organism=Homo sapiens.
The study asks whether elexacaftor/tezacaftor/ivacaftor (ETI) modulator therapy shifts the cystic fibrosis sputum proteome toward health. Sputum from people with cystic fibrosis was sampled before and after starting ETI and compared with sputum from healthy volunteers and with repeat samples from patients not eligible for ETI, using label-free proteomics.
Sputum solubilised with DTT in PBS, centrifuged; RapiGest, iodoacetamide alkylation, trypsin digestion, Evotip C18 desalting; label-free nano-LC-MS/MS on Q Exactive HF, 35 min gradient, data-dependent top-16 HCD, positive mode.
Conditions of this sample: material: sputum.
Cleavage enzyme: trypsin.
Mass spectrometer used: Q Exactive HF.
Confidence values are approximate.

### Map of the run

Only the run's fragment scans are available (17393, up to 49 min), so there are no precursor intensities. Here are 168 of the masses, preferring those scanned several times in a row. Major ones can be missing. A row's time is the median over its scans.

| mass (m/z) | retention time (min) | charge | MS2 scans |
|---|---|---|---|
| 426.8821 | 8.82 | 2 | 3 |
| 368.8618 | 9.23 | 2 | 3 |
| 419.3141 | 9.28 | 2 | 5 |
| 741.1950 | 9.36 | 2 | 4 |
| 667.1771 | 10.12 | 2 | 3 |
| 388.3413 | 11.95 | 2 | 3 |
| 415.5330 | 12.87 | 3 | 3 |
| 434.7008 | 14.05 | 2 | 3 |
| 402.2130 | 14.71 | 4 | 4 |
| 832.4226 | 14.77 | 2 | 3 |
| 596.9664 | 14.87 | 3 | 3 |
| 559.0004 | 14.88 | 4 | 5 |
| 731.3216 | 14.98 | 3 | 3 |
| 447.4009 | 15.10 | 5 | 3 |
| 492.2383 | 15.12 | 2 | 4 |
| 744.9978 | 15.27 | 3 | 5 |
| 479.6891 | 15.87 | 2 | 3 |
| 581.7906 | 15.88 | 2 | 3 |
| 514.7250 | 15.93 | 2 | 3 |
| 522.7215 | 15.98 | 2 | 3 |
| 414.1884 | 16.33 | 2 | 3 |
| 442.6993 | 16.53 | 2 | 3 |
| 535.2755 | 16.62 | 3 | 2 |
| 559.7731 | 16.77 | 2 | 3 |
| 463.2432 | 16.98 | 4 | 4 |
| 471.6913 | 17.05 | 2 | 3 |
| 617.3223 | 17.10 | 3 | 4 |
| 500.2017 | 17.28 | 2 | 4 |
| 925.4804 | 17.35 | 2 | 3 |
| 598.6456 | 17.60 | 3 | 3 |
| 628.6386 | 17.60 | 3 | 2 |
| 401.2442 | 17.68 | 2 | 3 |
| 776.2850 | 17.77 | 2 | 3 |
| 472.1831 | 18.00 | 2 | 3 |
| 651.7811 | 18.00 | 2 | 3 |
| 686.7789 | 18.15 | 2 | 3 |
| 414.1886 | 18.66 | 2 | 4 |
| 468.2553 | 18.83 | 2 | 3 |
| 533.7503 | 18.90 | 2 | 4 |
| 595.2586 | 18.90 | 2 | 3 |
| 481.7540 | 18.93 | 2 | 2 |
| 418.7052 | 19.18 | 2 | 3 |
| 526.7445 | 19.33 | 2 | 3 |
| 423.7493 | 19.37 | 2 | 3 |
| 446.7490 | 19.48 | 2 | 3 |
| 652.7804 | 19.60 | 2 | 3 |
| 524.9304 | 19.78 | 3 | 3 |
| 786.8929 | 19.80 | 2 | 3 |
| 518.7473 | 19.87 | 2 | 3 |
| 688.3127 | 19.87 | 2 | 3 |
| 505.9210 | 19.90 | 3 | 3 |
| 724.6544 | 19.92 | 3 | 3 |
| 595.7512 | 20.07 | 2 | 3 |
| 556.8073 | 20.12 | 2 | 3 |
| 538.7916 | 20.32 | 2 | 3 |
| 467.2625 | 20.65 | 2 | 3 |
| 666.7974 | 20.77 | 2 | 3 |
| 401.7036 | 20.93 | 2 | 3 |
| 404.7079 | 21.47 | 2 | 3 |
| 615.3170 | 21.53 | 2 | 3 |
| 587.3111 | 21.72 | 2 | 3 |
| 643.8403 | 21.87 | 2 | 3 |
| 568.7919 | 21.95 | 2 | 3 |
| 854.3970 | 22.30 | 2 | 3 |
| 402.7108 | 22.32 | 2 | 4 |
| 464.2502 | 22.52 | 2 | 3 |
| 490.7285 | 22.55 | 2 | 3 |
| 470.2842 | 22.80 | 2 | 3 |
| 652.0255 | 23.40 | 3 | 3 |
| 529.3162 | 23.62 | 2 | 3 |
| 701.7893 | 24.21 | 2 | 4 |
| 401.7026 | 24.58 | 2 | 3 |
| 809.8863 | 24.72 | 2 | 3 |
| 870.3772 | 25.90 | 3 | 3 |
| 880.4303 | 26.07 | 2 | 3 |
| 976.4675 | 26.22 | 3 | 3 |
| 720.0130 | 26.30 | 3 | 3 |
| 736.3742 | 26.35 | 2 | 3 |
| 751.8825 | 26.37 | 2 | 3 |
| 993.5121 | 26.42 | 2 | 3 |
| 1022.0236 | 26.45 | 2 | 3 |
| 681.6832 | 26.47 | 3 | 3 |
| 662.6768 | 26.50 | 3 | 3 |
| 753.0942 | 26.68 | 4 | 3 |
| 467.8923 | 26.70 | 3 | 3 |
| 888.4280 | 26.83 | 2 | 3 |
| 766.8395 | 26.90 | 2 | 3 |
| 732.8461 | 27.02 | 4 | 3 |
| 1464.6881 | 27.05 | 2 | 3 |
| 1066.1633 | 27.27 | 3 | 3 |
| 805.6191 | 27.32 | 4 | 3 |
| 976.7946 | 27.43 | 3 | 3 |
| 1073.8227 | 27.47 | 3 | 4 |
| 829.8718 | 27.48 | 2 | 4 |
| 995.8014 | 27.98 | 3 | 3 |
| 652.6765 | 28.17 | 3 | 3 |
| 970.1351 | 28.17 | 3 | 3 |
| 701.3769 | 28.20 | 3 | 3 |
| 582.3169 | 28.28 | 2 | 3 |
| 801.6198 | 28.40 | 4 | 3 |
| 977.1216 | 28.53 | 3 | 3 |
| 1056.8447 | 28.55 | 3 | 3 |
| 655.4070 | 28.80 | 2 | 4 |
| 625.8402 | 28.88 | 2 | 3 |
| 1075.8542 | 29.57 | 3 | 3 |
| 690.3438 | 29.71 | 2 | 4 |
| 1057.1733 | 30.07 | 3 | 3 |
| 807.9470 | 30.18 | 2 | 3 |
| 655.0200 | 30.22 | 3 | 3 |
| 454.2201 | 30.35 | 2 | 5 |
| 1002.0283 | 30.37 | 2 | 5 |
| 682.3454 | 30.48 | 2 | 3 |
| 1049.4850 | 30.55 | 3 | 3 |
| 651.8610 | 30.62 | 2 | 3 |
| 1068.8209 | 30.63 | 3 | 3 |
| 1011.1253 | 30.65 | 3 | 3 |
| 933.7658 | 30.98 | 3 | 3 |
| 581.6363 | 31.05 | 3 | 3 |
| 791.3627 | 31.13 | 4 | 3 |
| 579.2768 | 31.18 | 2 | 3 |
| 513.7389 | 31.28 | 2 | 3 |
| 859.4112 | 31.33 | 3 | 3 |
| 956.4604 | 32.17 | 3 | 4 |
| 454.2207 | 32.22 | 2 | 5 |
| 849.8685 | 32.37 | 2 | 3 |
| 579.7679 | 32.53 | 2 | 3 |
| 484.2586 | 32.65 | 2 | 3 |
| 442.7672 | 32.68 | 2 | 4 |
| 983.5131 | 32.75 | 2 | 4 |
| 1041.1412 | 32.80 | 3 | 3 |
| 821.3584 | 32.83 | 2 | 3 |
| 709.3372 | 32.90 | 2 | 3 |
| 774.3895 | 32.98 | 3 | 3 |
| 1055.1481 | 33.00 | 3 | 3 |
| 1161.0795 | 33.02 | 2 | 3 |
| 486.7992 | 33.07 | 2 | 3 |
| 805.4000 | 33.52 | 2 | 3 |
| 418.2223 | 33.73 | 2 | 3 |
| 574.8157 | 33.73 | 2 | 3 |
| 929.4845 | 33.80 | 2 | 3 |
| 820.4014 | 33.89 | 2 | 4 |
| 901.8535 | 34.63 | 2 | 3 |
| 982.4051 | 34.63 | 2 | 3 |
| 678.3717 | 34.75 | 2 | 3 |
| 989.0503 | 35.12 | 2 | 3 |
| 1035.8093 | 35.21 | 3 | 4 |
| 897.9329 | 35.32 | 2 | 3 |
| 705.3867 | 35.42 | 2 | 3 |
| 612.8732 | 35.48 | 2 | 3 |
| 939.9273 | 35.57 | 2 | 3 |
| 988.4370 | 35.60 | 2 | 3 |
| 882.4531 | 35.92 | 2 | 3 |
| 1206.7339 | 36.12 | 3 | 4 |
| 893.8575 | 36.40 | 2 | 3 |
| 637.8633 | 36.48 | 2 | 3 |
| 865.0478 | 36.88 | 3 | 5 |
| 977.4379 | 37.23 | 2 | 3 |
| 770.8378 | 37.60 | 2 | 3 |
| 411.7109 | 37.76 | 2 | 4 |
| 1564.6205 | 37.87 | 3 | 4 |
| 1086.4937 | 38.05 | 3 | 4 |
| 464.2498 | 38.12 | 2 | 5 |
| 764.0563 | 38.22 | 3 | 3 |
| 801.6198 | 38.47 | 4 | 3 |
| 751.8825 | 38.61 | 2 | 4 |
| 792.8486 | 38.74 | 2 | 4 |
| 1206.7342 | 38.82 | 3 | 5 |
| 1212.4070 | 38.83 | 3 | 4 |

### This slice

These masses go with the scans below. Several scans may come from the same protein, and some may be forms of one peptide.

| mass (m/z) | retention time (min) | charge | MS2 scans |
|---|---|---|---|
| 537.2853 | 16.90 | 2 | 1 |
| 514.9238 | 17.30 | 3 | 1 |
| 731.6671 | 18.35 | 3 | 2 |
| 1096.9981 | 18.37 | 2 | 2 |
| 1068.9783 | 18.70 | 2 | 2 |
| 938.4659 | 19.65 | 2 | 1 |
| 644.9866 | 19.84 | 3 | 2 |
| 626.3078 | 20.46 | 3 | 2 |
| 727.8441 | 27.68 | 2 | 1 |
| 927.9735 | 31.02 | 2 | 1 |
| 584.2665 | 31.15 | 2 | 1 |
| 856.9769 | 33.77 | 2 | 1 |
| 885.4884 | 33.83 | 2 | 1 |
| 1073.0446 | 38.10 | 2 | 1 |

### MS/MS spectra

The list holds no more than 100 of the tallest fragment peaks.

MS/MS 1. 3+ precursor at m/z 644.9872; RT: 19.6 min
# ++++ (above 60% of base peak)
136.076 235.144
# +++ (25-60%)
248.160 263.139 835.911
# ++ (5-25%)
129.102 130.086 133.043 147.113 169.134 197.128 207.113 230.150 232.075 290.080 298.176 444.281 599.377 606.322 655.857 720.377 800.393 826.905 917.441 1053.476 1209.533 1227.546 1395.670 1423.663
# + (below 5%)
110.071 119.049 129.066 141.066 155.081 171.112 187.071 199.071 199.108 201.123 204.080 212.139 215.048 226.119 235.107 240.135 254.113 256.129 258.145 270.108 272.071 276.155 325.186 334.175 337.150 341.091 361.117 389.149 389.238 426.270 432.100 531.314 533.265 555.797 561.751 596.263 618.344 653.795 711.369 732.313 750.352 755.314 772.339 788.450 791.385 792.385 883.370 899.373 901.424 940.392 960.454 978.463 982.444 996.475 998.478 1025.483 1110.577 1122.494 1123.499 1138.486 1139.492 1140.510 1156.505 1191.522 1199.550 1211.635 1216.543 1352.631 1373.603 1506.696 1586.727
Marked peaks:
| m/z | ion |
|---|---|
| 147.113 | y1 +K |
| 248.160 | y2 +T |
| 444.281 | y4 +PV |
| 531.314 | y5 +S |
| 618.344 | y6 +S |
| 788.450 | y8 +GL |
| 555.797 | y10 2+ +H[+57.0215]Q |
| 1211.635 | y11 +T |
| 606.322 | y11 2+ |
| 655.857 | y12 2+ +V |
| 720.377 | y13 2+ +E |
| 800.393 | y14 2+ +C[+57.0215] |
| 835.911 | y15 2+ +A |
| 917.441 | y16 2+ +Y |
| 263.139 | b2 +VY |
| 334.175 | b3 +A |
| 1586.727 | b14 |
| 129.102 | y1-H2O |
| 130.086 | y1-NH3 |
| 230.150 | y2-H2O |
| 426.270 | y4-H2O |
| 711.369 | y13-H2O 2+ |
| 791.385 | y14-H2O 2+ |
| 826.905 | y15-H2O 2+ |
| 235.144 | a2 |
| 169.134 | internal PV-CO |
| 171.112 | internal GL |
| 197.128 | internal PV |
| 201.123 | internal VT |
| 204.080 | internal AC[+57.0215]-CO |
| 207.113 | internal YA-CO |
| 232.075 | internal AC[+57.0215] |
| 235.107 | internal YA |
| 240.135 | internal GLS-H2O |
| 258.145 | internal GLS |
| 272.071 | internal C[+57.0215]E-H2O |
| 290.080 | internal C[+57.0215]E |
| 298.176 | internal PVT |
| 361.117 | internal AC[+57.0215]E |
| 389.149 | internal C[+57.0215]EV |
| 110.071 | immonium H |
| 133.043 | immonium C(cam) |
| 136.076 | immonium Y |
Rank 1: VYAC[+57.0215]EVTH[+57.0215]QGLSSPVTK (0.70)

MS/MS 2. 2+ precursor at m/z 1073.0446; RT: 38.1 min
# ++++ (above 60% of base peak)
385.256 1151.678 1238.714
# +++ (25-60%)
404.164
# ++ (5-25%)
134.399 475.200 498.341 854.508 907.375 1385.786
Marked peaks:
| m/z | ion |
|---|---|
| 385.256 | y3 +PLR |
| 498.341 | y4 +L |
| 854.508 | y7 +NLE |
| 1151.678 | y10 +PTV |
| 1238.714 | y11 +S |
| 1385.786 | y12 +F |
| 404.164 | b3 +C[+39.9949]FL |
| 475.200 | b4 +A |
| 907.375 | b8 |
Rank 1: C[+39.9949]FLAGNNFSPTVNLELPLR (0.40)

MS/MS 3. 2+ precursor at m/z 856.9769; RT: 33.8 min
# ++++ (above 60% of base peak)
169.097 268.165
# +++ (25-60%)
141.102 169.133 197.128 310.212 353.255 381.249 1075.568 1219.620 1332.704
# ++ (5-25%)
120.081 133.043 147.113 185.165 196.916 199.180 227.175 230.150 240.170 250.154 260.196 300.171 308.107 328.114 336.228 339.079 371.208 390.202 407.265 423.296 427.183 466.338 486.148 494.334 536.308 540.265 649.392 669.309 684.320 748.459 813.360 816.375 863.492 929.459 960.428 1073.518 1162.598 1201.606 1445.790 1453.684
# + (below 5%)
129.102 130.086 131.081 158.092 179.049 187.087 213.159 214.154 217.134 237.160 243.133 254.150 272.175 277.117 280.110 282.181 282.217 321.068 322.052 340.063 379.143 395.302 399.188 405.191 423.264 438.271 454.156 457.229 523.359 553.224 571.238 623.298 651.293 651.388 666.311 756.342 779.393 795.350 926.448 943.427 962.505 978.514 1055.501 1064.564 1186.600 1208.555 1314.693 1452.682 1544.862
Marked peaks:
| m/z | ion |
|---|---|
| 147.113 | y1 +K |
| 260.196 | y2 +L |
| 407.265 | y3 +F |
| 536.308 | y4 +E |
| 649.392 | y5 +L |
| 748.459 | y6 +V |
| 863.492 | y7 +D |
| 978.514 | y8 +D |
| 1075.568 | y9 +P |
| 1162.598 | y10 +S |
| 1219.620 | y11 +G |
| 1332.704 | y12 +L |
| 1445.790 | y13 +I |
| 1544.862 | y14 +V |
| 169.097 | b2 +AP |
| 268.165 | b3 +V |
| 381.249 | b4 +I |
| 494.334 | b5 +L |
| 1064.564 | b11 |
| 129.102 | y1-H2O |
| 130.086 | y1-NH3 |
| 1201.606 | y11-H2O |
| 1314.693 | y12-H2O |
| 250.154 | b3-H2O |
| 141.102 | a2 |
| 240.170 | a3 |
| 353.255 | a4 |
| 466.338 | a5 |
| 169.133 | internal PV-CO |
| 185.165 | internal VI-CO |
| 197.128 | internal PV |
| 199.180 | internal IL-CO |
| 213.159 | internal VI |
| 227.175 | internal IL |
| 243.133 | internal LE |
| 277.117 | internal EF |
| 310.212 | internal PVI |
| 328.114 | internal PDD |
| 390.202 | internal LEF |
| 423.296 | internal PVIL |
| 427.183 | internal PDDV |
| 457.229 | internal DVLE |
| 540.265 | internal PDDVL |
| 669.309 | internal PDDVLE |
| 120.081 | immonium F |
Rank 1: APVILGSPDDVLEFLK (0.99)

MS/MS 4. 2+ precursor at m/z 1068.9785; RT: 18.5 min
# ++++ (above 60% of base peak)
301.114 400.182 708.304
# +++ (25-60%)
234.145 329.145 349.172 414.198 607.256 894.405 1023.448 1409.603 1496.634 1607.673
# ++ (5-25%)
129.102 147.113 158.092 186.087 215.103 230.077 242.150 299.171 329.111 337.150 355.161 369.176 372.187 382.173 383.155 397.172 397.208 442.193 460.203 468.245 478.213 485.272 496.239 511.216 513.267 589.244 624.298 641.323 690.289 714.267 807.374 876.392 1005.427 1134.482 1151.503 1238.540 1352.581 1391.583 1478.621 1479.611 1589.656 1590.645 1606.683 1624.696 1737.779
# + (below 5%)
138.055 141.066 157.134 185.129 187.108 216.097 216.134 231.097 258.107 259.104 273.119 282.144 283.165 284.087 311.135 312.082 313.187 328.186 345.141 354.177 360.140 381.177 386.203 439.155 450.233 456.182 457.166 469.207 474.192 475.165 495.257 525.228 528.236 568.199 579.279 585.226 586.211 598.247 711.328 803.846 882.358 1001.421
Marked peaks:
| m/z | ion |
|---|---|
| 147.113 | y1 +K |
| 234.145 | y2 +S |
| 349.172 | y3 +D |
| 478.213 | y4 +Q[+0.9840] |
| 607.256 | y5 +E |
| 708.304 | y6 +T |
| 807.374 | y7 +V |
| 894.405 | y8 +S |
| 1023.448 | y9 +E |
| 1151.503 | y10 +Q |
| 1238.540 | y11 +S |
| 1352.581 | y12 +N |
| 1409.603 | y13 +G |
| 1496.634 | y14 +S |
| 1624.696 | y15 +Q |
| 1737.779 | y16 +L |
| 215.103 | b2 +VD |
| 329.145 | b3 +N |
| 400.182 | b4 +A |
| 513.267 | b5 +L |
| 641.323 | b6 +Q |
| 129.102 | y1-H2O |
| 216.134 | y2-H2O |
| 460.203 | y4-H2O |
| 589.244 | y5-H2O |
| 690.289 | y6-H2O |
| 876.392 | y8-H2O |
| 1134.482 | y10-NH3 |
| 1391.583 | y13-H2O |
| 1478.621 | y14-H2O |
| 1479.611 | y14-NH3 |
| 1606.683 | y15-H2O |
| 1607.673 | y15-NH3 |
| 803.846 | y15-H2O 2+ |
| 311.135 | b3-H2O |
| 382.173 | b4-H2O |
| 383.155 | b4-NH3 |
| 495.257 | b5-H2O |
| 496.239 | b5-NH3 |
| 624.298 | b6-NH3 |
| 711.328 | b7-NH3 |
| 187.108 | a2 |
| 372.187 | a4 |
| 485.272 | a5 |
| 157.134 | internal AL-CO |
| 158.092 | internal NA-CO |
| 185.129 | internal AL |
| 186.087 | internal NA |
| 216.097 | internal QS |
| 230.077 | internal DN |
| 231.097 | internal TE |
| 242.150 | internal LQ |
| 258.107 | internal QE |
| 259.104 | internal SGN |
| 273.119 | internal QSG |
| 299.171 | internal NAL |
| 301.114 | internal DNA |
| 313.187 | internal ALQ |
| 345.141 | internal SQE |
| 360.140 | internal TEQ[+0.9840] |
| 386.203 | internal LQSG |
| 414.198 | internal DNAL |
| 475.165 | internal TEQ[+0.9840]D |
Rank 1: VDNALQSGNSQESVTEQ[+0.9840]DSK (0.99)

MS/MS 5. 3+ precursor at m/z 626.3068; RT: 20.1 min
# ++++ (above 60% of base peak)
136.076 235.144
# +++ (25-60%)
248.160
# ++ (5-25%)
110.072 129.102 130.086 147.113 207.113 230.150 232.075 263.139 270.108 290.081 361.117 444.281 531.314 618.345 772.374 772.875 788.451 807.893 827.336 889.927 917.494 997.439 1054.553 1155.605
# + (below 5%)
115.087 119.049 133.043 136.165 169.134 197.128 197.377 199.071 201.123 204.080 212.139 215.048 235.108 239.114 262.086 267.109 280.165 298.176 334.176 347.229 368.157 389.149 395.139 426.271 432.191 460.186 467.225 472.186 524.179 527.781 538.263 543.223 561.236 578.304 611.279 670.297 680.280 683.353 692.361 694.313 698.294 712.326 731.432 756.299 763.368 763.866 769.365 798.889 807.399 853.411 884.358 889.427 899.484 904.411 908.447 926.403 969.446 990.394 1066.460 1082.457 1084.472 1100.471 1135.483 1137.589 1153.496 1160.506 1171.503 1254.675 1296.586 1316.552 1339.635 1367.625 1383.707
Marked peaks:
| m/z | ion |
|---|---|
| 147.113 | y1 +K |
| 248.160 | y2 +T |
| 347.229 | y3 +V |
| 444.281 | y4 +P |
| 531.314 | y5 +S |
| 618.345 | y6 +S |
| 731.432 | y7 +L |
| 788.451 | y8 +G |
| 917.494 | y9 +Q[+0.9840] |
| 1054.553 | y10 +H |
| 527.781 | y10 2+ |
| 1155.605 | y11 +T |
| 578.304 | y11 2+ |
| 1254.675 | y12 +V |
| 1383.707 | y13 +E |
| 692.361 | y13 2+ |
| 772.374 | y14 2+ +C[+57.0215] |
| 807.893 | y15 2+ +A |
| 889.427 | y16 2+ +Y |
| 263.139 | b2 +VY |
| 334.176 | b3 +A |
| 129.102 | y1-H2O |
| 130.086 | y1-NH3 |
| 230.150 | y2-H2O |
| 426.271 | y4-H2O |
| 899.484 | y9-H2O |
| 1137.589 | y11-H2O |
| 683.353 | y13-H2O 2+ |
| 763.368 | y14-H2O 2+ |
| 763.866 | y14-NH3 2+ |
| 798.889 | y15-H2O 2+ |
| 235.144 | a2 |
| 169.134 | internal PV-CO |
| 197.128 | internal PV |
| 201.123 | internal VT |
| 204.080 | internal AC[+57.0215]-CO |
| 207.113 | internal YA-CO |
| 232.075 | internal AC[+57.0215] |
| 235.108 | internal YA |
| 239.114 | internal TH |
| 262.086 | internal C[+57.0215]E-CO |
| 267.109 | internal HQ[+0.9840] |
| 280.165 | internal PVT-H2O |
| 290.081 | internal C[+57.0215]E |
| 298.176 | internal PVT |
| 361.117 | internal AC[+57.0215]E |
| 368.157 | internal THQ[+0.9840] |
| 389.149 | internal C[+57.0215]EV |
| 395.139 | internal YAC[+57.0215] |
| 460.186 | internal AC[+57.0215]EV |
| 467.225 | internal EVTH |
| 524.179 | internal YAC[+57.0215]E |
| 110.072 | immonium H |
| 133.043 | immonium C(cam) |
| 136.076 | immonium Y |
| 772.875 | y14 2+ M+1 |
| 889.927 | y16 2+ M+1 |
Rank 1: VYAC[+57.0215]EVTHQ[+0.9840]GLSSPVTK (0.99)

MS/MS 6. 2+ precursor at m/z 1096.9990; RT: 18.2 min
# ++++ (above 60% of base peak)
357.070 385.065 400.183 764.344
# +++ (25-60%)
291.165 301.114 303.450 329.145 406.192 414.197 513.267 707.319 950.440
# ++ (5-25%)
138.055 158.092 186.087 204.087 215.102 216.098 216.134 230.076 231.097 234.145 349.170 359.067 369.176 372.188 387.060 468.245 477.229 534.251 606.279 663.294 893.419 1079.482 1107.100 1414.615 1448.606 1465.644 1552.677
Marked peaks:
| m/z | ion |
|---|---|
| 234.145 | y2 +SK |
| 349.170 | y3 +D |
| 477.229 | y4 +Q |
| 663.294 | y5 +E[+57.0215] |
| 764.344 | y6 +T |
| 950.440 | y8 +SV |
| 1079.482 | y9 +E |
| 1465.644 | y13 |
| 1552.677 | y14 +S |
| 215.102 | b2 +VD |
| 329.145 | b3 +N |
| 400.183 | b4 +A |
| 513.267 | b5 +L |
| 216.134 | y2-H2O |
| 1448.606 | y13-NH3 |
| 372.188 | a4 |
| 158.092 | internal NA-CO |
| 186.087 | internal NA |
| 216.098 | internal QS |
| 230.076 | internal DN |
| 301.114 | internal DNA |
| 414.197 | internal DNAL |
Rank 1: VDNALQSGNSQESVTE[+57.0215]QDSK (0.35); else VDNALQSGNSQESVTEQD[+57.0215]SK (0.30); else VDNALQSGNSQE[+57.0215]SVTEQDSK (0.10)
These differ only in where the modification sits.

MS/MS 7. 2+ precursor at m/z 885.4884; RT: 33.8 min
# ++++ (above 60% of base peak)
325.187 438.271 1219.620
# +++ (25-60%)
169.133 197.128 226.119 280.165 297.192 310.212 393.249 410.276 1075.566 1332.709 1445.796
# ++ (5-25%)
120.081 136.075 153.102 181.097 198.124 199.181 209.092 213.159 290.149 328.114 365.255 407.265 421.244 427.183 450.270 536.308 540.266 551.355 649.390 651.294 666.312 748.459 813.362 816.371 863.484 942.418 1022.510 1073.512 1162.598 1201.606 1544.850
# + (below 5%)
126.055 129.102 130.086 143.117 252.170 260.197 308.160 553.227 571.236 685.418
Against scan 3, this peptide measures about 57.02 Da heavier. Shared peaks include scan 3's y6, y7, y9, y10, y11, y12, y13 and y14. Shifted by that mass: scan 3's b2 to 226.119, b3 to 325.187, b4 to 438.271, b5 to 551.355.
Marked peaks:
| m/z | ion |
|---|---|
| 260.197 | y2 +LK |
| 407.265 | y3 +F |
| 536.308 | y4 +E |
| 649.390 | y5 +L |
| 748.459 | y6 +V |
| 863.484 | y7 +D |
| 1075.566 | y9 +PD |
| 1162.598 | y10 +S |
| 1219.620 | y11 +G |
| 1332.709 | y12 +L |
| 1445.796 | y13 +I |
| 1544.850 | y14 +V |
| 226.119 | b2 +[+57.0215]-AP |
| 325.187 | b3 +V |
| 438.271 | b4 +I |
| 551.355 | b5 +L |
| 1022.510 | b10 |
| 129.102 | y1-H2O |
| 130.086 | y1-NH3 |
| 1201.606 | y11-H2O |
| 198.124 | a2 |
| 297.192 | a3 |
| 410.276 | a4 |
| 169.133 | internal PV-CO |
| 197.128 | internal PV |
| 213.159 | internal VI |
| 310.212 | internal PVI |
| 328.114 | internal PDD |
| 427.183 | internal PDDV |
| 540.266 | internal PDDVL |
| 120.081 | immonium F |
Rank 1: [+57.0215]-APVILGSPDDVLEFLK (0.60)

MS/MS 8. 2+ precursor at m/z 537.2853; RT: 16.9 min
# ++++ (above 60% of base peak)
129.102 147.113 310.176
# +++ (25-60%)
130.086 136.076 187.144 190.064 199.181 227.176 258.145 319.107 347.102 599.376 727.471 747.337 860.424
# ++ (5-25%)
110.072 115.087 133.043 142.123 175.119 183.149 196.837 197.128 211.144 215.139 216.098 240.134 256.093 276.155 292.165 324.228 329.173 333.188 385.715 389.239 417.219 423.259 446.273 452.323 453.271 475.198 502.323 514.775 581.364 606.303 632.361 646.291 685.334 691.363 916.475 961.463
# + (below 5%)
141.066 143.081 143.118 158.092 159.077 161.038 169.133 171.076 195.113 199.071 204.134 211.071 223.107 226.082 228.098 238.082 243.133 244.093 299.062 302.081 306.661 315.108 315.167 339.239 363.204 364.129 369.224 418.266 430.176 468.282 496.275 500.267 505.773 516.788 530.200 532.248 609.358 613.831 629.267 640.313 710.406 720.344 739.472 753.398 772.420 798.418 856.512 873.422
Marked peaks:
| m/z | ion |
|---|---|
| 147.113 | y1 +K |
| 276.155 | y2 +E |
| 389.239 | y3 +L |
| 727.471 | y6 +LPK |
| 856.512 | y7 +E |
| 347.102 | b2 +[+57.0215]-C[+57.0215]E |
| 685.334 | b5 +LPK |
| 798.418 | b6 +L |
| 129.102 | y1-H2O |
| 130.086 | y1-NH3 |
| 258.145 | y2-H2O |
| 190.064 | a1 |
| 319.107 | a2 |
| 339.239 | internal LPK |
| 452.323 | internal LPKL |
| 468.282 | internal ELPK |
| 133.043 | immonium C(cam) |
Rank 1: [+57.0215]-C[+57.0215]ELPKLEK (0.55)

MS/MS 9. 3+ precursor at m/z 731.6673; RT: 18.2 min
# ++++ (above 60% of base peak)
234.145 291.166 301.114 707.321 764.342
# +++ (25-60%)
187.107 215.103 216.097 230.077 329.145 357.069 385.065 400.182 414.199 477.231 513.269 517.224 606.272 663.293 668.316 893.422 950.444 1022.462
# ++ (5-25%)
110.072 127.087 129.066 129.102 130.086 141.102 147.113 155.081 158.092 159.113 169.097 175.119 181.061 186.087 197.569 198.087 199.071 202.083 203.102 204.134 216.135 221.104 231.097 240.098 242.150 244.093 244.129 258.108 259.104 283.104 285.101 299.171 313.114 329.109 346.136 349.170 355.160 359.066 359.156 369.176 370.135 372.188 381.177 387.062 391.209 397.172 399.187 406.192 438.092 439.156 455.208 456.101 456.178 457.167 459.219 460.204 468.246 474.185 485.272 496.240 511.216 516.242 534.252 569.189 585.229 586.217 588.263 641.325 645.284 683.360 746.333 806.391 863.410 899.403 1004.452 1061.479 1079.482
Marked peaks:
| m/z | ion |
|---|---|
| 147.113 | y1 +K |
| 234.145 | y2 +S |
| 406.192 | y3 +D[+57.0215] |
| 534.252 | y4 +Q |
| 663.293 | y5 +E |
| 764.342 | y6 +T |
| 863.410 | y7 +V |
| 950.444 | y8 +S |
| 1079.482 | y9 +E |
| 215.103 | b2 +VD |
| 329.145 | b3 +N |
| 400.182 | b4 +A |
| 513.269 | b5 +L |
| 641.325 | b6 +Q |
| 129.102 | y1-H2O |
| 130.086 | y1-NH3 |
| 216.135 | y2-H2O |
| 516.242 | y4-H2O |
| 517.224 | y4-NH3 |
| 645.284 | y5-H2O |
| 746.333 | y6-H2O |
| 1061.479 | y9-H2O |
| 496.240 | b5-NH3 |
| 187.107 | a2 |
| 372.188 | a4 |
| 485.272 | a5 |
| 259.104 | internal SGN |
| 299.171 | internal NAL |
| 301.114 | internal DNA |
| 346.136 | internal SGNS |
| 359.156 | internal TEQ |
| 414.199 | internal DNAL |
Rank 1: VDNALQSGNSQESVTEQD[+57.0215]SK (0.35); else VDNALQSGNSQESVTE[+57.0215]QDSK (0.30); else VDNALQSGNSQE[+57.0215]SVTEQDSK (0.05)
These differ only in where the modification sits.

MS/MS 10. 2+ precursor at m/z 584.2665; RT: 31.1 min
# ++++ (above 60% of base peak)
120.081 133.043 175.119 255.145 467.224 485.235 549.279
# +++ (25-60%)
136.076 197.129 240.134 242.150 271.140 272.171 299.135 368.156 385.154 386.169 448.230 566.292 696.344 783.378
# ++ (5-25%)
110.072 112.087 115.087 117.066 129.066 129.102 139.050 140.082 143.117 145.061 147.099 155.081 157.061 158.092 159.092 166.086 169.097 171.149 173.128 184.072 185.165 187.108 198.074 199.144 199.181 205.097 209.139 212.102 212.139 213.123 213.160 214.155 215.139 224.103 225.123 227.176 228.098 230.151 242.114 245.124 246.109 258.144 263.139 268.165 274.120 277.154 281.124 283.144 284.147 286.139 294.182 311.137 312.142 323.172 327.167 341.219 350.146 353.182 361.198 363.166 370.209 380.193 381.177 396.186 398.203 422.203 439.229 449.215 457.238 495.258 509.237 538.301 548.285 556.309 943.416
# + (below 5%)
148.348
Marked peaks:
| m/z | ion |
|---|---|
| 175.119 | y1 +R |
| 361.198 | y2 +W |
| 448.230 | y3 +S |
| 549.279 | y4 +T |
| 696.344 | y5 +F |
| 783.378 | y6 +S |
| 943.416 | y7 +C[+57.0215] |
| 225.123 | b2 +[-17.0265]-QL |
| 385.154 | b3 +C[+57.0215] |
| 158.092 | y1-NH3 |
| 197.129 | a2 |
| 112.087 | immonium R-NH3 |
| 120.081 | immonium F |
| 133.043 | immonium C(cam) |
| 159.092 | immonium W |
Rank 1: [-17.0265]-QLC[+57.0215]SFTSWR (0.99)

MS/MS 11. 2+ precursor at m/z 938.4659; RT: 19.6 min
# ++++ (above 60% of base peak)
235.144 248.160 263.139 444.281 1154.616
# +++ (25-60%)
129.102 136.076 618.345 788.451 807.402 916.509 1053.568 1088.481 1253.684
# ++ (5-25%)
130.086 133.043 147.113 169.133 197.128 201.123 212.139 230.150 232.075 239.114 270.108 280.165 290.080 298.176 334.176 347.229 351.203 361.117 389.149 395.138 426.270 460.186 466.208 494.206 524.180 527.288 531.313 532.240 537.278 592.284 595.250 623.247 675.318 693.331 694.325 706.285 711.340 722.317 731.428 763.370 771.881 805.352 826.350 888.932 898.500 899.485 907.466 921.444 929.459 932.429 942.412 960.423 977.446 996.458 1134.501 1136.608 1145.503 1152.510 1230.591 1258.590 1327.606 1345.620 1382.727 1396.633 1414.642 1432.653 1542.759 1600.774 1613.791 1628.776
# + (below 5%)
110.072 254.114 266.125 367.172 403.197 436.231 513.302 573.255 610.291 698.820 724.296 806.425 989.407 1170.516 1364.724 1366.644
Relative to scan 5, this peptide measures about 0.98 Da lighter. The peaks in common include that scan's y1, y2, y3, y4, y5, y6, y7 and y8. Shifted by that mass, divided by the ion's charge: that scan's y9 to 916.509, y10 to 1053.568, y10 2+ to 527.288, y11 to 1154.616, y12 to 1253.684.
Marked peaks:
| m/z | ion |
|---|---|
| 147.113 | y1 +K |
| 248.160 | y2 +T |
| 347.229 | y3 +V |
| 444.281 | y4 +P |
| 531.313 | y5 +S |
| 618.345 | y6 +S |
| 731.428 | y7 +L |
| 788.451 | y8 +G |
| 916.509 | y9 +Q |
| 1053.568 | y10 +H |
| 527.288 | y10 2+ |
| 1154.616 | y11 +T |
| 1253.684 | y12 +V |
| 1382.727 | y13 +E |
| 1542.759 | y14 +C[+57.0215] |
| 771.881 | y14 2+ |
| 1613.791 | y15 +A |
| 807.402 | y15 2+ |
| 888.932 | y16 2+ +Y |
| 263.139 | b2 +VY |
| 334.176 | b3 +A |
| 494.206 | b4 +C[+57.0215] |
| 623.247 | b5 +E |
| 722.317 | b6 +V |
| 960.423 | b8 +TH |
| 1088.481 | b9 +Q |
| 1145.503 | b10 +G |
| 573.255 | b10 2+ |
| 1258.590 | b11 +L |
| 1345.620 | b12 +S |
| 1432.653 | b13 +S |
| 1628.776 | b15 +PV |
| 129.102 | y1-H2O |
| 130.086 | y1-NH3 |
| 230.150 | y2-H2O |
| 426.270 | y4-H2O |
| 513.302 | y5-H2O |
| 898.500 | y9-H2O |
| 899.485 | y9-NH3 |
| 1136.608 | y11-H2O |
| 1364.724 | y13-H2O |
| 763.370 | y14-NH3 2+ |
| 805.352 | b7-H2O |
| 942.412 | b8-H2O |
| 1327.606 | b12-H2O |
| 1414.642 | b13-H2O |
| 235.144 | a2 |
| 466.208 | a4 |
| 595.250 | a5 |
| 694.325 | a6 |
| 932.429 | a8 |
| 1230.591 | a11 |
| 1600.774 | a15 |
| 929.459 | parent-H2O 2+ |
| 169.133 | internal PV-CO |
| 197.128 | internal PV |
| 201.123 | internal VT |
| 232.075 | internal AC[+57.0215] |
| 239.114 | internal TH |
| 266.125 | internal HQ |
| 280.165 | internal PVT-H2O |
| 290.080 | internal C[+57.0215]E |
| 298.176 | internal PVT |
| 361.117 | internal AC[+57.0215]E |
| 367.172 | internal THQ |
| 389.149 | internal C[+57.0215]EV |
| 395.138 | internal YAC[+57.0215] |
| 436.231 | internal HQGL |
| 460.186 | internal AC[+57.0215]EV |
| 524.180 | internal YAC[+57.0215]E |
| 110.072 | immonium H |
| 133.043 | immonium C(cam) |
| 136.076 | immonium Y |
Rank 1: VYAC[+57.0215]EVTHQGLSSPVTK (0.99)

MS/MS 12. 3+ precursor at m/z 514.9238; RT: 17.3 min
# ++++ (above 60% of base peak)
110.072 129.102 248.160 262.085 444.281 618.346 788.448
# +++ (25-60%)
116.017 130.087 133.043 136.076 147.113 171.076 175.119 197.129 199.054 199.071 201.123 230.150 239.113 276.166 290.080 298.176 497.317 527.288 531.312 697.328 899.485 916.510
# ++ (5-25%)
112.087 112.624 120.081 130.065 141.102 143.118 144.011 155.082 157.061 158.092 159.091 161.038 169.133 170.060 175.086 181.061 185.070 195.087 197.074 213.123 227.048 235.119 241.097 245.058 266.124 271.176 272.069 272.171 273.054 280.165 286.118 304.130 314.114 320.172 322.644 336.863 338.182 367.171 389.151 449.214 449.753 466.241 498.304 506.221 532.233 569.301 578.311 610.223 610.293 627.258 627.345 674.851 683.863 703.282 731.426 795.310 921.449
Compared with scan 11, the neutral mass is about 333.17 Da lighter. Shared peaks include scan 11's y2, y4, y5, y6, y7, y8, y9 and y10 2+. Moved by the same mass: scan 11's b5 to 290.080 (b2 here), b6 to 389.151 (b3 here), b8 to 627.258 (b5 here).
Marked peaks:
| m/z | ion |
|---|---|
| 147.113 | y1 +K |
| 248.160 | y2 +T |
| 444.281 | y4 +PV |
| 531.312 | y5 +S |
| 618.346 | y6 +S |
| 731.426 | y7 +L |
| 788.448 | y8 +G |
| 916.510 | y9 +Q |
| 527.288 | y10 2+ +H |
| 627.345 | y12 2+ +VT |
| 290.080 | b2 +C[+57.0215]E |
| 389.151 | b3 +V |
| 627.258 | b5 +TH |
| 129.102 | y1-H2O |
| 130.087 | y1-NH3 |
| 230.150 | y2-H2O |
| 899.485 | y9-NH3 |
| 449.753 | y9-H2O 2+ |
| 569.301 | y11-NH3 2+ |
| 272.069 | b2-H2O |
| 795.310 | b7-NH3 |
| 133.043 | a1 |
| 262.085 | a2 |
| 169.133 | internal PV-CO |
| 197.129 | internal PV |
| 201.123 | internal VT |
| 239.113 | internal TH |
| 266.124 | internal HQ |
| 280.165 | internal PVT-H2O |
| 298.176 | internal PVT |
| 320.172 | internal VTH-H2O |
| 338.182 | internal VTH |
| 367.171 | internal THQ |
| 466.241 | internal VTHQ |
| 110.072 | immonium H |
Rank 1: C[+57.0215]EVTHQGLSSPVTK (0.99)

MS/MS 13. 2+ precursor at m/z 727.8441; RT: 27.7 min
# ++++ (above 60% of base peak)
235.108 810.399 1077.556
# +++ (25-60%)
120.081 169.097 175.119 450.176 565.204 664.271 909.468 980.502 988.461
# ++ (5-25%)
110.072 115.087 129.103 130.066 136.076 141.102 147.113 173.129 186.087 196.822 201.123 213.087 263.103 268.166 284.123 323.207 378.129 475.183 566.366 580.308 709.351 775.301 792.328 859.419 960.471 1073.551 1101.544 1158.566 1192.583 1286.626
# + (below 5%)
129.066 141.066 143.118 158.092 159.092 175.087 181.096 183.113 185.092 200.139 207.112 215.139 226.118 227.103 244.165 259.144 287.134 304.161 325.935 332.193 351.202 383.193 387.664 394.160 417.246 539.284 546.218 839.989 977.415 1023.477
Marked peaks:
| m/z | ion |
|---|---|
| 175.119 | y1 +R |
| 304.161 | y2 +Q[+0.9840] |
| 417.246 | y3 +I |
| 580.308 | y4 +Y |
| 709.351 | y5 +E |
| 810.399 | y6 +T |
| 909.468 | y7 +V |
| 980.502 | y8 +A |
| 1077.556 | y9 +P |
| 539.284 | y9 2+ |
| 1192.583 | y10 +D |
| 263.103 | b2 +DF |
| 378.129 | b3 +D |
| 475.183 | b4 +P |
| 546.218 | b5 +A |
| 158.092 | y1-NH3 |
| 287.134 | y2-NH3 |
| 235.108 | a2 |
| 141.102 | internal PA-CO |
| 169.097 | internal PA |
| 173.129 | internal VT-CO |
| 183.113 | internal VT-H2O |
| 185.092 | internal DP-CO |
| 201.123 | internal VT |
| 213.087 | internal DP |
| 268.166 | internal PAV |
| 284.123 | internal DPA |
| 383.193 | internal DPAV |
| 394.160 | internal TEY |
| 120.081 | immonium F |
| 136.076 | immonium Y |
Rank 1: DFDPAVTEYIQ[+0.9840]R (0.99)

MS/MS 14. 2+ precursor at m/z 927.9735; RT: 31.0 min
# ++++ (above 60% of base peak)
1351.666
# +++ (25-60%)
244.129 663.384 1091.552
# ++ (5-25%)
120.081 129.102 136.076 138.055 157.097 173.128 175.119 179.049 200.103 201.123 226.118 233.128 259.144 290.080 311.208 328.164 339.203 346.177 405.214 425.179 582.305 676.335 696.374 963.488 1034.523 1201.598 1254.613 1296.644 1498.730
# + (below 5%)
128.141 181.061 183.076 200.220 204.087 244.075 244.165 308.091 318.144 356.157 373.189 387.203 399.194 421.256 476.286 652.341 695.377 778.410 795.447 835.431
Marked peaks:
| m/z | ion |
|---|---|
| 175.119 | y1 +R |
| 421.256 | y3 +FV |
| 663.384 | y5 +LE |
| 778.410 | y6 +D |
| 835.431 | y7 +G |
| 963.488 | y9 +GA |
| 1034.523 | y10 +A |
| 1091.552 | y11 +G |
| 1254.613 | y12 +Y |
| 1351.666 | y13 +P |
| 676.335 | y13 2+ |
| 1498.730 | y14 +F |
| 157.097 | b2 +GV |
| 244.129 | b3 +S |
| 226.118 | b3-H2O |
| 339.203 | b4-H2O |
| 129.102 | a2 |
| 173.128 | internal SL-CO |
| 200.103 | internal AGA |
| 201.123 | internal SL |
| 318.144 | internal PYG |
| 120.081 | immonium F |
| 136.076 | immonium Y |
Rank 1: GVSLFPYGAGAGDLEFVR (0.99)

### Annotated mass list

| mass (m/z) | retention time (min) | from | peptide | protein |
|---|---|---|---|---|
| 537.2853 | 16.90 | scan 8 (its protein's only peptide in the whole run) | [+57.0215]-C[+57.0215]ELPKLEK (uncertain) | KIF5B (or a close relative), if the peptide is right (rests on one peptide) |
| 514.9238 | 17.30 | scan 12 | C[+57.0215]EVTHQGLSSPVTK | Immunoglobulin kappa light chain (P0DOX7) (or a close relative) |
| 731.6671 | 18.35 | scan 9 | VDNALQSGNSQESVTEQD[+57.0215]SK (only a guess) | Immunoglobulin kappa light chain (P0DOX7) (or a close relative), if the peptide is right |
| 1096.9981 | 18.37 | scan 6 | VDNALQSGNSQESVTE[+57.0215]QDSK (only a guess) | Immunoglobulin kappa light chain (P0DOX7) (or a close relative), if the peptide is right |
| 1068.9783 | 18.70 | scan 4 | VDNALQSGNSQESVTEQ[+0.9840]DSK | Immunoglobulin kappa light chain (P0DOX7) (or a close relative) |
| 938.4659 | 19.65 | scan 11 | VYAC[+57.0215]EVTHQGLSSPVTK | Immunoglobulin kappa light chain (P0DOX7) (or a close relative) |
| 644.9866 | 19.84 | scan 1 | VYAC[+57.0215]EVTH[+57.0215]QGLSSPVTK (uncertain) | Immunoglobulin kappa light chain (P0DOX7) (or a close relative), if the peptide is right |
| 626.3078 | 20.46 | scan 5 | VYAC[+57.0215]EVTHQ[+0.9840]GLSSPVTK | Immunoglobulin kappa light chain (P0DOX7) (or a close relative) |
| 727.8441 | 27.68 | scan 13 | DFDPAVTEYIQ[+0.9840]R | FBP1 |
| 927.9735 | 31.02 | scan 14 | GVSLFPYGAGAGDLEFVR | MUC4 |
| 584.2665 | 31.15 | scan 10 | [-17.0265]-QLC[+57.0215]SFTSWR | MUC4 |
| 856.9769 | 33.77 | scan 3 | APVILGSPDDVLEFLK | FBP1 |
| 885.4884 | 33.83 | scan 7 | [+57.0215]-APVILGSPDDVLEFLK (uncertain) | FBP1, if the peptide is right |
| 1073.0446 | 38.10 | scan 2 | C[+39.9949]FLAGNNFSPTVNLELPLR (only a guess) | MUC4, if the peptide is right |

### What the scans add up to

- Scans 3 and 13: 2 peptides of Fructose-1,6-bisphosphatase 1 (FBP1, P09467). These scans cover residues 219-230 and 315-330 of its 338 residues. Scan 7 may belong here too.
- Scans 4, 5, 11 and 12: 3 peptides of Immunoglobulin kappa light chain (P0DOX7). These scans cover residues 150-169 and 191-207 of its 214 residues. Each could also come from a close relative. Scans 1, 6 and 9 may belong here too.
- Scans 10 and 14: 2 peptides of Mucin-4 (MUC4, Q99102). These scans cover residues 4315-4332 and 4608-4616 of its 5412 residues. Scan 2 may belong here too.